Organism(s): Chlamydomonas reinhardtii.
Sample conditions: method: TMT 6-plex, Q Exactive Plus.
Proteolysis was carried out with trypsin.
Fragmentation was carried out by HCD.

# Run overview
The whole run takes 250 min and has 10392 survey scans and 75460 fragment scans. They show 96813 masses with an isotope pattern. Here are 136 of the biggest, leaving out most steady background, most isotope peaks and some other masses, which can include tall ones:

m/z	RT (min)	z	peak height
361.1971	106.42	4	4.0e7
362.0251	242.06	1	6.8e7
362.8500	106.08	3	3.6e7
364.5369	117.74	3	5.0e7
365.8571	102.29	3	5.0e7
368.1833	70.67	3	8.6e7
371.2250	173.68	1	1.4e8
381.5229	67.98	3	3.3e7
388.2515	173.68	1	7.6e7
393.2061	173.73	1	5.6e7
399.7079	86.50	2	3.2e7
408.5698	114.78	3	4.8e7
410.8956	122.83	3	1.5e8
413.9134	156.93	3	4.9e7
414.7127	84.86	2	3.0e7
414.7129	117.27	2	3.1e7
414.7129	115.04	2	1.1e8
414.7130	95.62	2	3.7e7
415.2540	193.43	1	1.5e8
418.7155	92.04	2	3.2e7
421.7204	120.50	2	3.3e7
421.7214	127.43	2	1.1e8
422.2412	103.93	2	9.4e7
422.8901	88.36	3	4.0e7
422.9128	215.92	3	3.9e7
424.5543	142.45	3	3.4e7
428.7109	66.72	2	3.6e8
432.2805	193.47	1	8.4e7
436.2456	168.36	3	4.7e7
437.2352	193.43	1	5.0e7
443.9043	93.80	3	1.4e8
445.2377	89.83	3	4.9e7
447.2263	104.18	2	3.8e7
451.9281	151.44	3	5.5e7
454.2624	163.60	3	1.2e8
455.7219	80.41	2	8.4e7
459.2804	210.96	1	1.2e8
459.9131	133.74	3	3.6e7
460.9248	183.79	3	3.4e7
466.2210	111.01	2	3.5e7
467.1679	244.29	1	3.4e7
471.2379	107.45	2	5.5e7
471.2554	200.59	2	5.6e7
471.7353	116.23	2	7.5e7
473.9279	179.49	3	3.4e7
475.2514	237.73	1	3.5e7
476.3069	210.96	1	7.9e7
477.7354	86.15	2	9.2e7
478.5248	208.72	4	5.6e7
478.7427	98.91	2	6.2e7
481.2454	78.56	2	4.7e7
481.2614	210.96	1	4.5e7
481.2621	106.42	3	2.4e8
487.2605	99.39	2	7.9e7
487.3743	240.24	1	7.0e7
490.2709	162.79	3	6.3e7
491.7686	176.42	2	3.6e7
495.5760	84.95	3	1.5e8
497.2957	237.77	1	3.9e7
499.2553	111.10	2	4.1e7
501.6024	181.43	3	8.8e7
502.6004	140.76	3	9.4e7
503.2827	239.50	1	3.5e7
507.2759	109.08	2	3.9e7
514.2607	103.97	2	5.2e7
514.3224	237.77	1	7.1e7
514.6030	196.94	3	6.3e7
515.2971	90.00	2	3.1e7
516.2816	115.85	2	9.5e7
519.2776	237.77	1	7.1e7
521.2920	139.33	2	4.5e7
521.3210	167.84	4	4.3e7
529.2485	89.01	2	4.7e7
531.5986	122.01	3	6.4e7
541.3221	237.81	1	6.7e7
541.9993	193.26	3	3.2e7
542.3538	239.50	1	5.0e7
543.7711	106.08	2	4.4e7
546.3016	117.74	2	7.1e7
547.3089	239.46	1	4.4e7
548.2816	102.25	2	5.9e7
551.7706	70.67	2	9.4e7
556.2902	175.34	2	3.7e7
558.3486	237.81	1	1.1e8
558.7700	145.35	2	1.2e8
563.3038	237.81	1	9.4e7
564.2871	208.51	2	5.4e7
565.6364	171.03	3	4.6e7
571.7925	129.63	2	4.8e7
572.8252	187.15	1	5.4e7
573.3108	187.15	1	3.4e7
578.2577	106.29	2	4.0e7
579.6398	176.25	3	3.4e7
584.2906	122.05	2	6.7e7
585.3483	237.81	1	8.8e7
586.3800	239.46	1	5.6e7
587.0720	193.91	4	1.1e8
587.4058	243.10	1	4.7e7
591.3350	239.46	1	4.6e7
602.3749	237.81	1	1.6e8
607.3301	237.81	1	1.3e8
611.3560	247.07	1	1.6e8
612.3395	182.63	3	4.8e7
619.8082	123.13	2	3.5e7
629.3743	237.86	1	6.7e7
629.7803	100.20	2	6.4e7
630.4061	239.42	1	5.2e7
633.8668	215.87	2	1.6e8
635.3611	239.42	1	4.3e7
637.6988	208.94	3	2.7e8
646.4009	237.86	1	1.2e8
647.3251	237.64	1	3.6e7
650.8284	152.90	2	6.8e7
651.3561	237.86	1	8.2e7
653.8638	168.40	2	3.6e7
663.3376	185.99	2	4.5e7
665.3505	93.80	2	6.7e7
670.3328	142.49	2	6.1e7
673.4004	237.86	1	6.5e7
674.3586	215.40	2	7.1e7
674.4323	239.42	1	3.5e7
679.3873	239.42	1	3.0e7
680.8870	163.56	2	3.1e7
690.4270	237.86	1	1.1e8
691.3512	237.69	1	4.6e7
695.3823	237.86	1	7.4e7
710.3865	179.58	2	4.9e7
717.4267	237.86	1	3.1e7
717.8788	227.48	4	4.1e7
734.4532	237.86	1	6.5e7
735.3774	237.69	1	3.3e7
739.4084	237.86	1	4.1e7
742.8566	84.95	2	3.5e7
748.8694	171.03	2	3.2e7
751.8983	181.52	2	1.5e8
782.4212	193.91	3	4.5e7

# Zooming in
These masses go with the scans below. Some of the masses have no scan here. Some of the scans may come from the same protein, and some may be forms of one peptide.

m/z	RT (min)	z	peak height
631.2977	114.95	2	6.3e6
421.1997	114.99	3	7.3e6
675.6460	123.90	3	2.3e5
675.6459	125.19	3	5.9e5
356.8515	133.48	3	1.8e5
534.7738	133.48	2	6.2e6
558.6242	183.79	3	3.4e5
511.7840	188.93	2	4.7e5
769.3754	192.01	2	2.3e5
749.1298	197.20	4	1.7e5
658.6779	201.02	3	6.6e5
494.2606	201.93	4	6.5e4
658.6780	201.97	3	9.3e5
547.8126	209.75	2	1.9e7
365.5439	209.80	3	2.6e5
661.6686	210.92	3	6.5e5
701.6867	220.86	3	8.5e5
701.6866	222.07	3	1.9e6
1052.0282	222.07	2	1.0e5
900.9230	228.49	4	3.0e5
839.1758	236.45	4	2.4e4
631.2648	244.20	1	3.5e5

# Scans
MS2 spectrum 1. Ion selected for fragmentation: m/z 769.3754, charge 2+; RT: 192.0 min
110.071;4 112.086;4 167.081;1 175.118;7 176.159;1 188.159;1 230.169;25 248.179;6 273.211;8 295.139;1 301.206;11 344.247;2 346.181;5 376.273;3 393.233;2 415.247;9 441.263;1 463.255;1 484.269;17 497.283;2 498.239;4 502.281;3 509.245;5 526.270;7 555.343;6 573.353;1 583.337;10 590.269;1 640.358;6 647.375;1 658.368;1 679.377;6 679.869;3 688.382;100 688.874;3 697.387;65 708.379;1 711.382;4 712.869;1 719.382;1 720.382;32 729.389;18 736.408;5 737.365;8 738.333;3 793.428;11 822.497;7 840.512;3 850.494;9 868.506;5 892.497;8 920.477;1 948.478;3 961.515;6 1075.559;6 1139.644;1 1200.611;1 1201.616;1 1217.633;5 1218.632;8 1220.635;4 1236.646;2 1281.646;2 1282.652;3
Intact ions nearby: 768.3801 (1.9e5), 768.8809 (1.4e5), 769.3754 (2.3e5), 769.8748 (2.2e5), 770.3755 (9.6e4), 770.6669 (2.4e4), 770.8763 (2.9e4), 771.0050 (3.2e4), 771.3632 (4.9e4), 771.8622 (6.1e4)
Marked peaks: y1 +R = 175.118, y4 +GGG = 346.181, y6 +PM(+15.99) = 590.269, b1 +(+229.16)-A = 301.206, b2 +N = 415.247, b5 +S(+79.97)VG = 738.333, b7 +PL = 948.478, y6-CH4SO = 526.270, y8-CH4SO = 736.408, y9-CH4SO = 793.428, y10-CH4SO = 892.497, b3-H3PO4 = 484.269, b4-H3PO4 = 583.337, b5-H3PO4 = 640.358, b7-H3PO4 = 850.494, a1 = 273.211, a7 = 920.477, p-H3PO4 2+ = 720.382, p-CH4SO 2+ = 737.365, immonium R-NH3 = 112.086, cleaved tag = 230.169
Plausible peptides:
1) (+229.16)-ANS(+79.97)VGPLPM(+15.99)GGGR (very high, 99%)

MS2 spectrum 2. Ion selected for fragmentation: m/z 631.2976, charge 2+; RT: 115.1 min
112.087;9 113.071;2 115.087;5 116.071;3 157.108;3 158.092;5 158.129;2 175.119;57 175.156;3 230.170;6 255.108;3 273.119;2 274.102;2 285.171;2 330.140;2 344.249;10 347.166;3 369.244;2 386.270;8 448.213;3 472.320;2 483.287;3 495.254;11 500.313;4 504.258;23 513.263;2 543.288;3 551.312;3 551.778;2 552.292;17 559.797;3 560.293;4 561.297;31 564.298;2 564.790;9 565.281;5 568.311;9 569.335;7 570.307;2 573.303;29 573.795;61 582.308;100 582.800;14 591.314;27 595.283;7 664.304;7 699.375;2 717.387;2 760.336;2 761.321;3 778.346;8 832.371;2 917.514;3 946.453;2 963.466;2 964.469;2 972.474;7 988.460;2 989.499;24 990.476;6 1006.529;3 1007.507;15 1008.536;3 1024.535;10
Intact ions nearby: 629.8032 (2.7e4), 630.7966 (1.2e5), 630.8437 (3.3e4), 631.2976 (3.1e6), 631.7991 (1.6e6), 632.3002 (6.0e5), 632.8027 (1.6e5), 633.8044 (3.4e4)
Marked peaks: y1 +R = 175.119, y3 +GD = 347.166, y4 +T = 448.213, y5 +F = 595.283, b1 +(+229.16)-R = 386.270, b2 +N = 500.313, y1-H2O = 157.108, y1-NH3 = 158.092, y2-NH3 = 273.119, y3-NH3 = 330.140, y6-H3PO4 = 664.304, y7-H3PO4 = 778.346, b2-NH3 = 483.287, b3-H3PO4 = 569.335, b7-H3PO4 = 989.499, b7-H3PO4 2+ = 495.254, a2 = 472.320, p-H3PO4 2+ = 582.308, internal TGD = 274.102, immonium R-NH3 = 112.087, cleaved tag = 230.170
Plausible peptides:
1) (+229.16)-RNS(+79.97)FTGDR (very high, 99%)

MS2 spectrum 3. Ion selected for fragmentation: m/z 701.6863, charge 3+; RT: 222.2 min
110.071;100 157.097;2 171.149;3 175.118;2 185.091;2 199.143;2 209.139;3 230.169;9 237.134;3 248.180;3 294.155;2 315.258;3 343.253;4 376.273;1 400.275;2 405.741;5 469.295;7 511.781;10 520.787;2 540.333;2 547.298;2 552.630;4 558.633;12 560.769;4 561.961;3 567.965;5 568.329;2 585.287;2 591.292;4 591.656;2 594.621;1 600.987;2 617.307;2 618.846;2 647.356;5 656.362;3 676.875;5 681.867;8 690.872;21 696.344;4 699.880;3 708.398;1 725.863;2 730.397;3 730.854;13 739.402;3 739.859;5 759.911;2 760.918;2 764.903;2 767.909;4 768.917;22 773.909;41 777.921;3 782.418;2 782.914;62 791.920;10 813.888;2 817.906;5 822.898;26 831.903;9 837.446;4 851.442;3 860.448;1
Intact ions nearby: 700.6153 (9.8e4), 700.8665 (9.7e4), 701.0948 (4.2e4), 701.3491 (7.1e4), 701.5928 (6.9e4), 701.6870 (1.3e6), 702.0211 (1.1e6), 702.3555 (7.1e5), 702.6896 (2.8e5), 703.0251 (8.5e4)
Marked peaks: b1 +(+229.16)-I = 343.253, b2 +G = 400.275, b9 2+ = 560.769, b10 2+ +I = 617.307, b12 2+ +TG = 696.344, b13 2+ +S = 739.859, b15 2+ +PS = 831.903, b3-H3PO4 = 469.295, b4-H3PO4 = 540.333, b7-H3PO4 2+ = 405.741, b9-H3PO4 2+ = 511.781, b11-H3PO4 2+ = 618.846, b12-H3PO4 2+ = 647.356, b13-H3PO4 2+ = 690.872, b13-H2O 2+ = 730.854, b14-H3PO4 2+ = 739.402, b15-H3PO4 2+ = 782.914, b15-H2O 2+ = 822.898, b16-H3PO4 2+ = 851.442, a1 = 315.258, internal SP-CO = 157.097, internal VV-CO = 171.149, internal SP = 185.091, internal VV = 199.143, internal HV-CO = 209.139, internal HV = 237.134, immonium H = 110.071, cleaved tag = 230.169
Plausible peptides:
1) (+229.16)-IGS(+79.97)AGGRPDITGSPSHVVS (very high, 99%)

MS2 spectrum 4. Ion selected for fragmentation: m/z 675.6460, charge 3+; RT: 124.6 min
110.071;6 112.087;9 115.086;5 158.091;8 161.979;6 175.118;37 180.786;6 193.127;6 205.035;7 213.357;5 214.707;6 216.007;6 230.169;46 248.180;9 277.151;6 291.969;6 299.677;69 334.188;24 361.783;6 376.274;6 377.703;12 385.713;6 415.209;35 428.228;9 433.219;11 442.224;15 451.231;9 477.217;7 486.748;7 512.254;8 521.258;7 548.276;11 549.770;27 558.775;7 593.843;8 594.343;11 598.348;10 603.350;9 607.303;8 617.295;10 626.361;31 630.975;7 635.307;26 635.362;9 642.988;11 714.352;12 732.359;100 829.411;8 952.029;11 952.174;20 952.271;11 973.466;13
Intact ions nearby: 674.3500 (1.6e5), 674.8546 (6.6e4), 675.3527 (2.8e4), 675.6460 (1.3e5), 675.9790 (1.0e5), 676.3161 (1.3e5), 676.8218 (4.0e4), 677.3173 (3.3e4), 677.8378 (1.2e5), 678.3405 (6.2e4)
Marked peaks: y1 +R = 175.118, y6 = 548.276, y7 +S = 635.307, y8 +P = 732.359, y9 +P = 829.411, y9 2+ = 415.209, y11 +SG = 973.466, b3 +(+229.16)-RPD = 598.348, b3 2+ = 299.677, y1-NH3 = 158.091, y7-H2O = 617.295, y8-H2O = 714.352, b4-H3PO4 2+ = 334.188, b5-H3PO4 2+ = 377.703, b6-H3PO4 2+ = 442.224, b8-H3PO4 2+ = 521.258, b9-H3PO4 2+ = 549.770, p-H3PO4 3+ = 642.988, immonium R-NH3 = 112.087, cleaved tag = 230.169
Plausible peptides:
1) (+229.16)-RPDS(+79.97)SEASGPPSGSASAR (high, 90%)
2) (+229.16)-RPDSS(+79.97)EASGPPSGSASAR (very low, 10%)
These differ only in where the modification sits.

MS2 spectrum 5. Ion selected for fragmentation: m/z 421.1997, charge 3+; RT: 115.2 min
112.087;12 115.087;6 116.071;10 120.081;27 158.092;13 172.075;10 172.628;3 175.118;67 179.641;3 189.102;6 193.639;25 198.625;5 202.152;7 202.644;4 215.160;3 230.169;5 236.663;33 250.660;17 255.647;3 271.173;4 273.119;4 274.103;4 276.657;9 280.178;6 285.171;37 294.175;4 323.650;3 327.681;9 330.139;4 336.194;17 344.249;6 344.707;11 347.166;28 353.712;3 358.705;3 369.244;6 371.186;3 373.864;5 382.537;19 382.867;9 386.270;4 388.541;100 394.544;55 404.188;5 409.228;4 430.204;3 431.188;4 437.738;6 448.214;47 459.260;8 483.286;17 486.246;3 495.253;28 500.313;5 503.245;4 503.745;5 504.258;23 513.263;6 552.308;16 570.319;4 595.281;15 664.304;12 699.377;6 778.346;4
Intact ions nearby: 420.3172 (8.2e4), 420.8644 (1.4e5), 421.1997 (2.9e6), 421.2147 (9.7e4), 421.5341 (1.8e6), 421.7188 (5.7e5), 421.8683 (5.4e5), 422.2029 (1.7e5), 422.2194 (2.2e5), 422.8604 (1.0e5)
The same neutral mass as scan 2, at another charge and at about the same time. Recurring here: that scan's b1, b2, y1, y3, y4 and y5.
Marked peaks: y1 +R = 175.118, y3 +GD = 347.166, y4 +T = 448.214, y5 +F = 595.281, b1 +(+229.16)-R = 386.270, b1 2+ = 193.639, b2 +N = 500.313, b2 2+ = 250.660, y1-NH3 = 158.092, y2-NH3 = 273.119, y3-NH3 = 330.139, y4-H2O = 430.204, y4-NH3 = 431.188, y6-H3PO4 = 664.304, y7-H3PO4 = 778.346, b2-NH3 = 483.286, b3-H3PO4 2+ = 285.171, b4-H3PO4 2+ = 358.705, b5-H3PO4 2+ = 409.228, b6-H3PO4 2+ = 437.738, b7-H3PO4 2+ = 495.253, p-H3PO4 3+ = 388.541, internal TGD = 274.103, immonium R-NH3 = 112.087, immonium F = 120.081, cleaved tag = 230.169
Plausible peptides:
1) (+229.16)-RNS(+79.97)FTGDR (very high, 99%)

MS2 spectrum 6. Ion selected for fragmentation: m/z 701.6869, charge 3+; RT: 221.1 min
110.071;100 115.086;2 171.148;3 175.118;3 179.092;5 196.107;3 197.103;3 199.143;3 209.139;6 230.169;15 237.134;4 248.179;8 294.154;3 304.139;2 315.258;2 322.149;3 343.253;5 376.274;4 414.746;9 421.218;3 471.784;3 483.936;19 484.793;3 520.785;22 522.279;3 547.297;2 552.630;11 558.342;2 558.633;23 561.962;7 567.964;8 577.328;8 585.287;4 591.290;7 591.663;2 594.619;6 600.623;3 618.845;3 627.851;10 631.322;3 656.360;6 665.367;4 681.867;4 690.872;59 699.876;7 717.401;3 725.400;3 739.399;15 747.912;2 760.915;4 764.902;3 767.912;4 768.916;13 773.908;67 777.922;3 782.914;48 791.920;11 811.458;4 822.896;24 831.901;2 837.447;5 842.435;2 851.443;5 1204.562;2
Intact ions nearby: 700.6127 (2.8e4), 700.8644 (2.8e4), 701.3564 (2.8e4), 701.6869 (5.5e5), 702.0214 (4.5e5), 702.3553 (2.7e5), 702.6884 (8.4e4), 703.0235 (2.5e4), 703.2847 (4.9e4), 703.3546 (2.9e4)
Marked peaks: b1 +(+229.16)-I = 343.253, b4 +GSA = 558.342, b7 2+ +GGR = 414.746, b9 2+ +PD = 520.785, b10 2+ +I = 577.328, b11 2+ +T = 627.851, b12 2+ +G = 656.360, b15 2+ +S(+79.97)PS = 831.901, b7-NH3 = 811.458, b11-H2O 2+ = 618.845, b13-H3PO4 2+ = 690.872, b14-H3PO4 2+ = 739.399, b15-H3PO4 2+ = 782.914, b15-H2O 2+ = 822.896, b16-H3PO4 2+ = 851.443, a1 = 315.258, internal VV-CO = 171.148, internal VV = 199.143, internal HV-CO = 209.139, internal HV = 237.134, internal PSH-H2O = 304.139, internal PSH = 322.149, internal PSHV = 421.218, immonium H = 110.071, cleaved tag = 230.169
Plausible peptides:
1) (+229.16)-IGSAGGRPDITGS(+79.97)PSHVVS (moderate, 75%)
2) (+229.16)-IGSAGGRPDITGSPS(+79.97)HVVS (very low, 20%)
These differ only in where the modification sits.

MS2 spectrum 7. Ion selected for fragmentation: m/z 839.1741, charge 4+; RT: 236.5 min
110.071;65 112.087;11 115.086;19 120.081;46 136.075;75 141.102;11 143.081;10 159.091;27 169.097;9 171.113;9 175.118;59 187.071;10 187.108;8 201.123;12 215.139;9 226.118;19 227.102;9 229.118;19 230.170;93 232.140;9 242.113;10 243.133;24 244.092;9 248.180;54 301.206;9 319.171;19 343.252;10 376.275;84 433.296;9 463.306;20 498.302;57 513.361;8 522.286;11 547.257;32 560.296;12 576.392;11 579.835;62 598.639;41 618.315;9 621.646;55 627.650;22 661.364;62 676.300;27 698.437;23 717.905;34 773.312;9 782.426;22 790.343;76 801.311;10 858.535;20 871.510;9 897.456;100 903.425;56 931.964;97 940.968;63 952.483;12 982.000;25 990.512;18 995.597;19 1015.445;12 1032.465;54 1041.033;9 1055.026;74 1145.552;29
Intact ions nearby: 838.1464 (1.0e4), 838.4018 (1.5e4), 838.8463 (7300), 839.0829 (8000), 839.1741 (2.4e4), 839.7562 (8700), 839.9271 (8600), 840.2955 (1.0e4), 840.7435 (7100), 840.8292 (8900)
Marked peaks: nothing assigned
Plausible peptides: no reliable match

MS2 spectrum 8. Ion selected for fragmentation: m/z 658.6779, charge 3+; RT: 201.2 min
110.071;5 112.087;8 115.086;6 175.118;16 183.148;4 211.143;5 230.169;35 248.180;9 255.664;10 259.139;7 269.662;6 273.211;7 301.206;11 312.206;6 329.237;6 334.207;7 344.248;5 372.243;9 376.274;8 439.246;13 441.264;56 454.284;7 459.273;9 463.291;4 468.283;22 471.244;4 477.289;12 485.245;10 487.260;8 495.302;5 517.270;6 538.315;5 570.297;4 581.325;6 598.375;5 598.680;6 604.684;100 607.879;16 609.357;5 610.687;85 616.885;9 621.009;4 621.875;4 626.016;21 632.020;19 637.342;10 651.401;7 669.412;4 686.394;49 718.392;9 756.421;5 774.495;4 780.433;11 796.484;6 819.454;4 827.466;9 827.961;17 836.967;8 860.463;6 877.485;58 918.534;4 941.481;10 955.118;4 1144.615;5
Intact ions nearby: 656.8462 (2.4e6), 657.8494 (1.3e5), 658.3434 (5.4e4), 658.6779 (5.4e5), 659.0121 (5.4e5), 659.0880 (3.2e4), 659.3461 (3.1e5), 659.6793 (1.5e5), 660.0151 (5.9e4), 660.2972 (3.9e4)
Marked peaks: y1 +R = 175.118, y4 +PNT = 487.260, y8 = 941.481, y8 2+ = 471.244, y13 2+ = 718.392, b1 +(+229.16)-A = 301.206, b2 +A = 372.243, b8 2+ = 517.270, y2-NH3 = 259.139, y5-CH4SO = 570.297, y7-CH4SO = 780.433, y8-CH4SO = 877.485, y8-CH4SO 2+ = 439.246, y13-CH4SO 2+ = 686.394, b3-H3PO4 = 441.264, b4-H3PO4 = 538.315, b5-H3PO4 = 651.401, b8-H3PO4 2+ = 468.283, b11-H3PO4 2+ = 621.875, a1 = 273.211, a2 = 344.248, p-H3PO4 3+ = 626.016, p-CH4SO 3+ = 637.342, internal PLAGR = 495.302, immonium R-NH3 = 112.087, cleaved tag = 230.169
Plausible peptides:
1) (+229.16)-AAS(+79.97)PLAGRPPIM(+15.99)PNTR (very high, 99%)

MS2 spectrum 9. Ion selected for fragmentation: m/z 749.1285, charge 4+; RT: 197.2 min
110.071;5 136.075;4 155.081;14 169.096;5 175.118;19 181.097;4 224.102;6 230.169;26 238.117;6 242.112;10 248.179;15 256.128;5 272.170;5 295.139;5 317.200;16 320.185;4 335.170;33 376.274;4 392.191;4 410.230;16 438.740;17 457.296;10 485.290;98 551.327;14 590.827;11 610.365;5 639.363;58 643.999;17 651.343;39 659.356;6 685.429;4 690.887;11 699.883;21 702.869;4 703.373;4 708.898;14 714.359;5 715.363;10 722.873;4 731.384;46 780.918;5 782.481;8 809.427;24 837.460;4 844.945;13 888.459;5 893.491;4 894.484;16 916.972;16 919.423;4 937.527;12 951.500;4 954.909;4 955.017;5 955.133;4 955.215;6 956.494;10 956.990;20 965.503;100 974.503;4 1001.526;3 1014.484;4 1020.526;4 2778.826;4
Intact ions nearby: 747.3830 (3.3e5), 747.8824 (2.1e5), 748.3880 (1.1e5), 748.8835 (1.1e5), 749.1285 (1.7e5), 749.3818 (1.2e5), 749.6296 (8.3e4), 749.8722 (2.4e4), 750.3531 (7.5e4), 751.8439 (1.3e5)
Marked peaks: y1 +R = 175.118, y22 2+ = 1014.484, b1 +(+229.16)-S = 317.200, b3 +PA = 485.290, b5 +PG = 639.363, b7 +PT = 837.460, b8 +G = 894.484, y6-H3PO4 = 610.365, y13-H3PO4 2+ = 590.827, y14-H3PO4 2+ = 659.356, y15-H3PO4 2+ = 702.869, y16-H3PO4 2+ = 731.384, y17-H3PO4 2+ = 780.918, y18-H3PO4 2+ = 809.427, y19-H3PO4 2+ = 844.945, y20-H3PO4 2+ = 888.459, y21-H3PO4 2+ = 916.972, y22-H3PO4 2+ = 965.503, a3 = 457.296, internal PG = 155.081, internal PA = 169.096, internal PGS-H2O = 224.102, internal GPT-H2O = 238.117, internal PGS = 242.112, internal GPT = 256.128, immonium H = 110.071, cleaved tag = 230.169, y15-H3PO4 2+ 13C = 703.373
Plausible peptides:
1) (+229.16)-SPAPGPTGAPGSAGVGSHGGVGGSRPVS(+79.97)GLR picked at isotope +1 (high, 85%)
2) (+229.16)-SPAPGPTGAPGSAGVGSHGGVGGS(+79.97)RPVSGLR picked at isotope +1 (very low, 15%)
These differ only in where the modification sits.

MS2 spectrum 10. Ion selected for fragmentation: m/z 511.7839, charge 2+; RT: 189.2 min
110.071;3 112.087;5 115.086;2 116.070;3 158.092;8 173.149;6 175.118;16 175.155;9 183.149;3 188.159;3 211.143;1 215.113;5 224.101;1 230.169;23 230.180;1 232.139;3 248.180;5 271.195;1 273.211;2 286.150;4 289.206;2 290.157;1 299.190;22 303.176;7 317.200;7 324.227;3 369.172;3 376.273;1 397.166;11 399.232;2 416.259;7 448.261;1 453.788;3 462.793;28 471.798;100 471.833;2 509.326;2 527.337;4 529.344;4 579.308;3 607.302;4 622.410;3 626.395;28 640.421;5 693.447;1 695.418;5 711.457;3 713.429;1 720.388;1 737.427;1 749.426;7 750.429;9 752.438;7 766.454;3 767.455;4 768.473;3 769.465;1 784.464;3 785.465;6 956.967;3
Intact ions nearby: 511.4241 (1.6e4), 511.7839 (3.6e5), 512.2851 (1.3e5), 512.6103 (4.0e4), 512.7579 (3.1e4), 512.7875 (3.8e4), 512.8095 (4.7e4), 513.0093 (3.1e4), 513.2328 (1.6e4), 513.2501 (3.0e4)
Marked peaks: y1 +R = 175.118, y2 +G = 232.139, y3 +A = 303.176, y4 +L = 416.259, y5 +I = 529.344, y6 +P = 626.395, b1 +(+229.16)-S(+79.97) = 397.166, b3 +PI = 607.302, b4 +L = 720.388, y1-NH3 = 158.092, y2-NH3 = 215.113, y3-NH3 = 286.150, y4-NH3 = 399.232, b3-H3PO4 = 509.326, b4-H3PO4 = 622.410, b5-H3PO4 = 693.447, a1 = 369.172, a3 = 579.308, p-H3PO4 2+ = 462.793, internal PIL = 324.227, immonium R-NH3 = 112.087, cleaved tag = 230.169
Plausible peptides:
1) (+229.16)-S(+79.97)PILAGR (very high, 99%)

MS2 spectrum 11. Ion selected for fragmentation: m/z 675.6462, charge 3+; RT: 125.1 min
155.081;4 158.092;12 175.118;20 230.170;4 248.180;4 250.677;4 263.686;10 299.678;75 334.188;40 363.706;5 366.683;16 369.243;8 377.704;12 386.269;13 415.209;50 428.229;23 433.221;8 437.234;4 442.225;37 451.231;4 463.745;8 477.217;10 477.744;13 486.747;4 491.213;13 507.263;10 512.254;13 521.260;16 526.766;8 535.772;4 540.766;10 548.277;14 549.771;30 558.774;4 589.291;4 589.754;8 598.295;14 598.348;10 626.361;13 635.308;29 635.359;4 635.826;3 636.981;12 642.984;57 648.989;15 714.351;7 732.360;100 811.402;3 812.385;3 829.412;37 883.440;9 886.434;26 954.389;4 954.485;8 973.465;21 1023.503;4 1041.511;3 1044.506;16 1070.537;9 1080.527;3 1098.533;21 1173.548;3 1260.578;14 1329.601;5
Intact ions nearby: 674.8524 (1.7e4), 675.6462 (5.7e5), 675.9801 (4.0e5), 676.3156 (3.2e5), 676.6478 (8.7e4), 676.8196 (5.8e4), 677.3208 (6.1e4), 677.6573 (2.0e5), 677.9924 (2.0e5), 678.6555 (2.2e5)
The same precursor as scan 4. Shared peaks include that scan's b3 2+, y1, y6, y7, y8, y9, y9 2+ and y11.
Marked peaks: y1 +R = 175.118, y6 = 548.277, y7 +S = 635.308, y8 +P = 732.360, y8 2+ = 366.683, y9 +P = 829.412, y9 2+ = 415.209, y10 +G = 886.434, y11 +S = 973.465, y12 +A = 1044.506, y13 +E = 1173.548, y14 +S = 1260.578, b1 +(+229.16)-R = 386.269, b3 +PD = 598.348, b3 2+ = 299.678, b6 2+ +S(+79.97)SE = 491.213, y1-NH3 = 158.092, y8-H2O = 714.351, y9-H2O = 811.402, y9-NH3 = 812.385, y15-H3PO4 = 1329.601, b4-H3PO4 2+ = 334.188, b5-H3PO4 2+ = 377.704, b6-H3PO4 = 883.440, b6-H3PO4 2+ = 442.225, b7-H3PO4 = 954.485, b7-H3PO4 2+ = 477.744, b8-H3PO4 = 1041.511, b8-H3PO4 2+ = 521.260, b9-H3PO4 = 1098.533, b9-H3PO4 2+ = 549.771, b9-H2O 2+ = 589.754, b10-H3PO4 2+ = 598.295, p-H3PO4 3+ = 642.984, internal GP = 155.081, cleaved tag = 230.170
Plausible peptides:
1) (+229.16)-RPDS(+79.97)SEASGPPSGSASAR (very high, 98%)

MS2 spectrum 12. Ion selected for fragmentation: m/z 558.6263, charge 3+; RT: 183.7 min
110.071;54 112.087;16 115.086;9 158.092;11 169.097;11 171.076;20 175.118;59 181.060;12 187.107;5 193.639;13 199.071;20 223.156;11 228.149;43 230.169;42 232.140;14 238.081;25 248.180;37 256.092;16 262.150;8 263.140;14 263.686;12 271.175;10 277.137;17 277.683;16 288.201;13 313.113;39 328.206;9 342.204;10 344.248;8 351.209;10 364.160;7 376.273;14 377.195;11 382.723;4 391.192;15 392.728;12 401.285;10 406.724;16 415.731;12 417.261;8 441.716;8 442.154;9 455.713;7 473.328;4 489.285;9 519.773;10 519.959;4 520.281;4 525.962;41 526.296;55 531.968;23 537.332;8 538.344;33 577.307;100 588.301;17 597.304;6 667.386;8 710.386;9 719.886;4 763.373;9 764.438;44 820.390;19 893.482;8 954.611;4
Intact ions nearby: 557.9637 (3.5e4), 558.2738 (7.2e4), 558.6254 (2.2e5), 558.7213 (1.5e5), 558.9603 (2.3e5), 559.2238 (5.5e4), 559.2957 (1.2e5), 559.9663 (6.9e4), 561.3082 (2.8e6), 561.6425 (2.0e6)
Marked peaks: y1 +R = 175.118, y2 +L = 288.201, y3 +I = 401.285, y4 +H = 538.344, y5 +E = 667.386, y6 +P = 764.438, y6 2+ = 382.723, y7 +E = 893.482, b1 2+ +(+229.16)-R = 193.639, b2 2+ +S(+79.97) = 277.137, b4 2+ +VE = 391.192, b5 2+ +E = 455.713, y1-NH3 = 158.092, y2-NH3 = 271.175, b2-H3PO4 2+ = 228.149, b3-H3PO4 2+ = 277.683, b4-H2O = 763.373, b4-H3PO4 2+ = 342.204, b5-H3PO4 2+ = 406.724, b7-H3PO4 2+ = 519.773, b8-H3PO4 2+ = 588.301, p-H3PO4 3+ = 525.962, internal PEH = 364.160, immonium H = 110.071, immonium R-NH3 = 112.087, cleaved tag = 230.169, p-H3PO4 3+ 13C = 526.296
Plausible peptides:
1) (+229.16)-RS(+79.97)VEEPEHILR (very high, 99%)

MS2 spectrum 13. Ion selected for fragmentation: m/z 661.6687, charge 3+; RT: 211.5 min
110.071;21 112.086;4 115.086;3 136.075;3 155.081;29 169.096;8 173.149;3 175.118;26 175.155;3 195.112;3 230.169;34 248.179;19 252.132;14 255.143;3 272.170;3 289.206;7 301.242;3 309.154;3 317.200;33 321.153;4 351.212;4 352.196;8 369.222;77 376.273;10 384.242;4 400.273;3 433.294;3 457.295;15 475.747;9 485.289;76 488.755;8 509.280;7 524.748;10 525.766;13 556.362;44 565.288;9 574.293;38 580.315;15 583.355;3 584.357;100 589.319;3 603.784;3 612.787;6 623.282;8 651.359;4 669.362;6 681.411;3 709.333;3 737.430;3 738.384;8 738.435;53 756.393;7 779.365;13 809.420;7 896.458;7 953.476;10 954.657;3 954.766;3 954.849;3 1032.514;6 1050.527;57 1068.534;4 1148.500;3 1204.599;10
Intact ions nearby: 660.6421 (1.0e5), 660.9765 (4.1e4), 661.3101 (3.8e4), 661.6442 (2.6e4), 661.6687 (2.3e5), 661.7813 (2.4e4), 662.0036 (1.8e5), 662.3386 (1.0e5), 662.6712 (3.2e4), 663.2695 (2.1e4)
Marked peaks: y1 +R = 175.118, y2 +P = 272.170, y3 +P = 369.222, y12 = 1148.500, y13 2+ +P = 623.282, b1 +(+229.16)-S = 317.200, b3 +PA = 485.289, b4 +V = 584.357, b5 +P = 681.411, b6 +G = 738.435, y2-NH3 = 255.143, y3-H2O = 351.212, y3-NH3 = 352.196, y5-H3PO4 = 509.280, y6-H3PO4 = 580.315, y7-H3PO4 = 651.359, y8-H3PO4 = 738.384, y9-H3PO4 = 809.420, y10-H3PO4 = 896.458, y11-H3PO4 = 953.476, y12-H3PO4 = 1050.527, y12-H3PO4 2+ = 525.766, y13-H3PO4 2+ = 574.293, y14-H3PO4 = 1204.599, a1 = 289.206, a3 = 457.295, a4 = 556.362, internal PG = 155.081, internal PA = 169.096, internal PP = 195.112, internal PGP = 252.132, internal GPPG = 309.154, immonium R-NH3 = 112.086, cleaved tag = 230.169
Plausible peptides:
1) (+229.16)-SPAVPGPPGSASAAGT(+79.97)PPR (moderate, 70%)
2) (+229.16)-SPAVPGPPGSAS(+79.97)AAGTPPR (very low, 15%)
3) (+229.16)-SPAVPGPPGS(+79.97)ASAAGTPPR (very low, 15%)
These differ only in where the modification sits.

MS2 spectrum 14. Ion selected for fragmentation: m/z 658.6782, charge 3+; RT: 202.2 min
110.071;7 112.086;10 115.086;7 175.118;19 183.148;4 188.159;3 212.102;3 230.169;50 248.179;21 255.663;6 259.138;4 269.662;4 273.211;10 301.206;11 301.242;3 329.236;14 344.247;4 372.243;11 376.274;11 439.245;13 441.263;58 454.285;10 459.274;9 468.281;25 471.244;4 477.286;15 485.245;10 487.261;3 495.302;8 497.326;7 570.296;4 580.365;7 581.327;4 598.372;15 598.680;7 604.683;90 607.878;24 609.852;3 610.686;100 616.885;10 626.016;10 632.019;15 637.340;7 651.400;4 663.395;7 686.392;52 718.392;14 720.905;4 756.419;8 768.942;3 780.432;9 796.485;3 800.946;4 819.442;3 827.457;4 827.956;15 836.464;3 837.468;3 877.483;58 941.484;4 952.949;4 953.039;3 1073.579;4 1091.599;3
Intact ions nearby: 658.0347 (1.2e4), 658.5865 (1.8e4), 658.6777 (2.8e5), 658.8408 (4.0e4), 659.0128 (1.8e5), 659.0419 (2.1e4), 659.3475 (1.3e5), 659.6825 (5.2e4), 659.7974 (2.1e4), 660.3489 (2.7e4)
The same precursor as scan 8. Shared peaks include that scan's b1, b2, y1, y4, y8, y8 2+ and y13 2+.
Marked peaks: y1 +R = 175.118, y4 +PNT = 487.261, y8 = 941.484, y8 2+ = 471.244, y13 2+ = 718.392, b1 +(+229.16)-A = 301.206, b2 +A = 372.243, y2-NH3 = 259.138, y5-CH4SO = 570.296, y7-CH4SO = 780.432, y8-CH4SO = 877.483, y8-CH4SO 2+ = 439.245, y13-CH4SO 2+ = 686.392, b3-H3PO4 = 441.263, b5-H3PO4 = 651.400, b8-H3PO4 2+ = 468.281, b14-H3PO4 2+ = 800.946, a1 = 273.211, a2 = 344.247, p-H3PO4 3+ = 626.016, p-CH4SO 3+ = 637.340, internal PLAGR = 495.302, immonium R-NH3 = 112.086, cleaved tag = 230.169
Plausible peptides:
1) (+229.16)-AAS(+79.97)PLAGRPPIM(+15.99)PNTR (very high, 99%)

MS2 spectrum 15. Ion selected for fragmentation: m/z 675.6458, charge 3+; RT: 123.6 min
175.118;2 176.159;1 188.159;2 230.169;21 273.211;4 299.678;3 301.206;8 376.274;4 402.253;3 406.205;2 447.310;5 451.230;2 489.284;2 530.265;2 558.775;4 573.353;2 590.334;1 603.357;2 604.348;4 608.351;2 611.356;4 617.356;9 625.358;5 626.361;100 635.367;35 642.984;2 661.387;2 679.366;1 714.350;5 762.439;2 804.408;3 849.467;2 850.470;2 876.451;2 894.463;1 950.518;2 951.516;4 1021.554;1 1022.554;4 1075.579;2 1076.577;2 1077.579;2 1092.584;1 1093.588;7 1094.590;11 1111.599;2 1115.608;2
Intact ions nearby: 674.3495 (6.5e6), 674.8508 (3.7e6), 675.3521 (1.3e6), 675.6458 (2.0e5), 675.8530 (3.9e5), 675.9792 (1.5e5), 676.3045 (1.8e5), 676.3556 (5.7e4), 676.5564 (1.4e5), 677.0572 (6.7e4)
Marked peaks: y1 +R = 175.118, b3 2+ +(+229.16)-RPD = 299.678, b6 2+ +SSE = 451.230, b8 2+ +AS = 530.265, b9 2+ +G = 558.775, y8-H3PO4 = 714.350, y9-H3PO4 2+ = 406.205, p-H3PO4 3+ = 642.984, cleaved tag = 230.169
Plausible peptides:
1) (+229.16)-RPDSSEASGPPSGS(+79.97)ASAR (very low, 30%)
2) (+229.16)-RPDSSEASGPPS(+79.97)GSASAR (very low, 30%)
3) (+229.16)-RPDSSEASGPPSGSAS(+79.97)AR (very low, 25%)
These differ only in where the modification sits.

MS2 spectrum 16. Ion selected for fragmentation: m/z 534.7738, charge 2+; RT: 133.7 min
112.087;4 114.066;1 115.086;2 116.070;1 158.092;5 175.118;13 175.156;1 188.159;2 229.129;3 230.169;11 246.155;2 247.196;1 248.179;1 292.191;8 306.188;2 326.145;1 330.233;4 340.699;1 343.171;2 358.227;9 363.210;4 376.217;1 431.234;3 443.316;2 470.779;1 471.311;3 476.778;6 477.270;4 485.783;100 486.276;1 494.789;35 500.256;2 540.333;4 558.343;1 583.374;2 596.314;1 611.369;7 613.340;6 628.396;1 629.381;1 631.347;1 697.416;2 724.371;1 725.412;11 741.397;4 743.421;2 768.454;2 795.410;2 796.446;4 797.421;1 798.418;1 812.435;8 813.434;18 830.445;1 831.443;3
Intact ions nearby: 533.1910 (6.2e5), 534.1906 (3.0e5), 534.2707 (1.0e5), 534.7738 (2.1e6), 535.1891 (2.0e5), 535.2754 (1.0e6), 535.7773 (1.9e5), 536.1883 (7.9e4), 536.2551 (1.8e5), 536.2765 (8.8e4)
Marked peaks: y1 +R = 175.118, y2 +A = 246.155, y4 +AN = 431.234, b1 +(+229.16)-Q = 358.227, b2 +L = 471.311, y1-NH3 = 158.092, y2-NH3 = 229.129, y3-NH3 = 343.171, y5-H3PO4 = 500.256, y6-H3PO4 = 613.340, b3-H3PO4 = 540.333, b4-H3PO4 = 611.369, b5-H3PO4 = 725.412, b6-H3PO4 = 796.446, a1 = 330.233, a2 = 443.316, p-H3PO4 2+ = 485.783, immonium R-NH3 = 112.087, cleaved tag = 230.169
Plausible peptides:
1) (+229.16)-QLS(+79.97)ANAR (high, 95%)

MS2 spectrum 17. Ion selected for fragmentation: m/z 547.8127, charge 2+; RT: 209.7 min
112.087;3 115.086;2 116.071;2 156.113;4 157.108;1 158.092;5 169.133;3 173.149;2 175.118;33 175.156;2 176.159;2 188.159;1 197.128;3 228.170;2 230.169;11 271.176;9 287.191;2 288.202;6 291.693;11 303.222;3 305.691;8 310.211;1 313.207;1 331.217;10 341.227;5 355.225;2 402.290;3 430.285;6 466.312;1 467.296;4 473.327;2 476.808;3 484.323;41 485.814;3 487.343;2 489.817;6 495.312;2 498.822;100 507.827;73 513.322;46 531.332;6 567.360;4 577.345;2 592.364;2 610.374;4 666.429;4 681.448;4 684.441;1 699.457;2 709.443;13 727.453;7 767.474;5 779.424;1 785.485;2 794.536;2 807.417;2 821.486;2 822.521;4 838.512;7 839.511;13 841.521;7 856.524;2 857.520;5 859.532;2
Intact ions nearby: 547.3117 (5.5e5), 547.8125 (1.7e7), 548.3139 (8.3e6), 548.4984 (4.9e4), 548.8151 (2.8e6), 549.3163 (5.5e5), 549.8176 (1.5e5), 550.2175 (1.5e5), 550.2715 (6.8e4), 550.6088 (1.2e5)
Marked peaks: y1 +R = 175.118, y2 +L = 288.202, y4 +PV = 484.323, b1 +(+229.16)-T = 331.217, b2 +V = 430.285, b5 +T(+79.97)PV = 807.417, y1-H2O = 157.108, y1-NH3 = 158.092, y2-NH3 = 271.176, y4-H2O = 466.312, y4-NH3 = 467.296, y5-H3PO4 = 567.360, y6-H3PO4 = 666.429, b3-H3PO4 = 513.322, b4-H3PO4 = 610.374, b5-H3PO4 = 709.443, b6-H3PO4 = 822.521, a1 = 303.222, a2 = 402.290, a5 = 779.424, p-H3PO4 2+ = 498.822, internal PV-CO = 169.133, internal PV = 197.128, internal PVL = 310.211, immonium R-NH3 = 112.087, cleaved tag = 230.169
Plausible peptides:
1) (+229.16)-TVT(+79.97)PVLR (high, 95%)

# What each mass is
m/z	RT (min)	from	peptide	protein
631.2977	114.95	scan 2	(+229.16)-RNS(+79.97)FTGDR	Uncharacterized protein (A0A2K3D479)
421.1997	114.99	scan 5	(+229.16)-RNS(+79.97)FTGDR	Uncharacterized protein (A0A2K3D479)
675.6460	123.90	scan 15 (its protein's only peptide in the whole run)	(+229.16)-RPDSSEASGPPSGS(+79.97)ASAR (site uncertain)	Uncharacterized protein (A8IKI6) (rests on one peptide)
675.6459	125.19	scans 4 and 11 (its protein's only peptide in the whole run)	(+229.16)-RPDS(+79.97)SEASGPPSGSASAR	Uncharacterized protein (A8IKI6) (rests on one peptide)
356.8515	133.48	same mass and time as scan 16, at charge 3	(+229.16)-QLS(+79.97)ANAR	Uncharacterized protein (A0A2K3D479)
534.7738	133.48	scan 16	(+229.16)-QLS(+79.97)ANAR	Uncharacterized protein (A0A2K3D479)
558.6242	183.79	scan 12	(+229.16)-RS(+79.97)VEEPEHILR	Uncharacterized protein (A0A2K3D479)
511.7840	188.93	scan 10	(+229.16)-S(+79.97)PILAGR	Uncharacterized protein (A0A2K3D479)
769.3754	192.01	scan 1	(+229.16)-ANS(+79.97)VGPLPM(+15.99)GGGR	Uncharacterized protein (A0A2K3D479)
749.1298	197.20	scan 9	(+229.16)-SPAPGPTGAPGSAGVGSHGGVGGSRPVS(+79.97)GLR picked at isotope +1 (site uncertain)	Uncharacterized protein (A0A2K3D479)
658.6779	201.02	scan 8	(+229.16)-AAS(+79.97)PLAGRPPIM(+15.99)PNTR	Uncharacterized protein (A0A2K3D479)
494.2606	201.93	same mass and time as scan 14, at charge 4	(+229.16)-AAS(+79.97)PLAGRPPIM(+15.99)PNTR	Uncharacterized protein (A0A2K3D479)
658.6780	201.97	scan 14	(+229.16)-AAS(+79.97)PLAGRPPIM(+15.99)PNTR	Uncharacterized protein (A0A2K3D479)
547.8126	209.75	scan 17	(+229.16)-TVT(+79.97)PVLR	Uncharacterized protein (A0A2K3D479)
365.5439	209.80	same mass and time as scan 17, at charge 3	(+229.16)-TVT(+79.97)PVLR	Uncharacterized protein (A0A2K3D479)
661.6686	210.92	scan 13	(+229.16)-SPAVPGPPGSASAAGT(+79.97)PPR (site uncertain)	Uncharacterized protein (A0A2K3D479)
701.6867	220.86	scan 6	(+229.16)-IGSAGGRPDITGS(+79.97)PSHVVS (site uncertain)	Uncharacterized protein (A0A2K3D479)
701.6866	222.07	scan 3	(+229.16)-IGS(+79.97)AGGRPDITGSPSHVVS	Uncharacterized protein (A0A2K3D479)
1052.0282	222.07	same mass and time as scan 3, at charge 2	(+229.16)-IGS(+79.97)AGGRPDITGSPSHVVS	Uncharacterized protein (A0A2K3D479)
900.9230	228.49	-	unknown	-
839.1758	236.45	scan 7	unknown	-
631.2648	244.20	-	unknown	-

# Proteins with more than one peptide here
- Scans 1, 2, 3, 5, 6, 8, 9, 10, 12, 13, 14, 16 and 17: 10 peptides of Uncharacterized protein (CHLRE_12g522200v5, A0A2K3D479). These scans cover residues 682-692, 902-908, 971-977, 1021-1033, 1070-1077, 1093-1139, 1168-1186, 1317-1323 and 1327-1345 of its 1345 residues.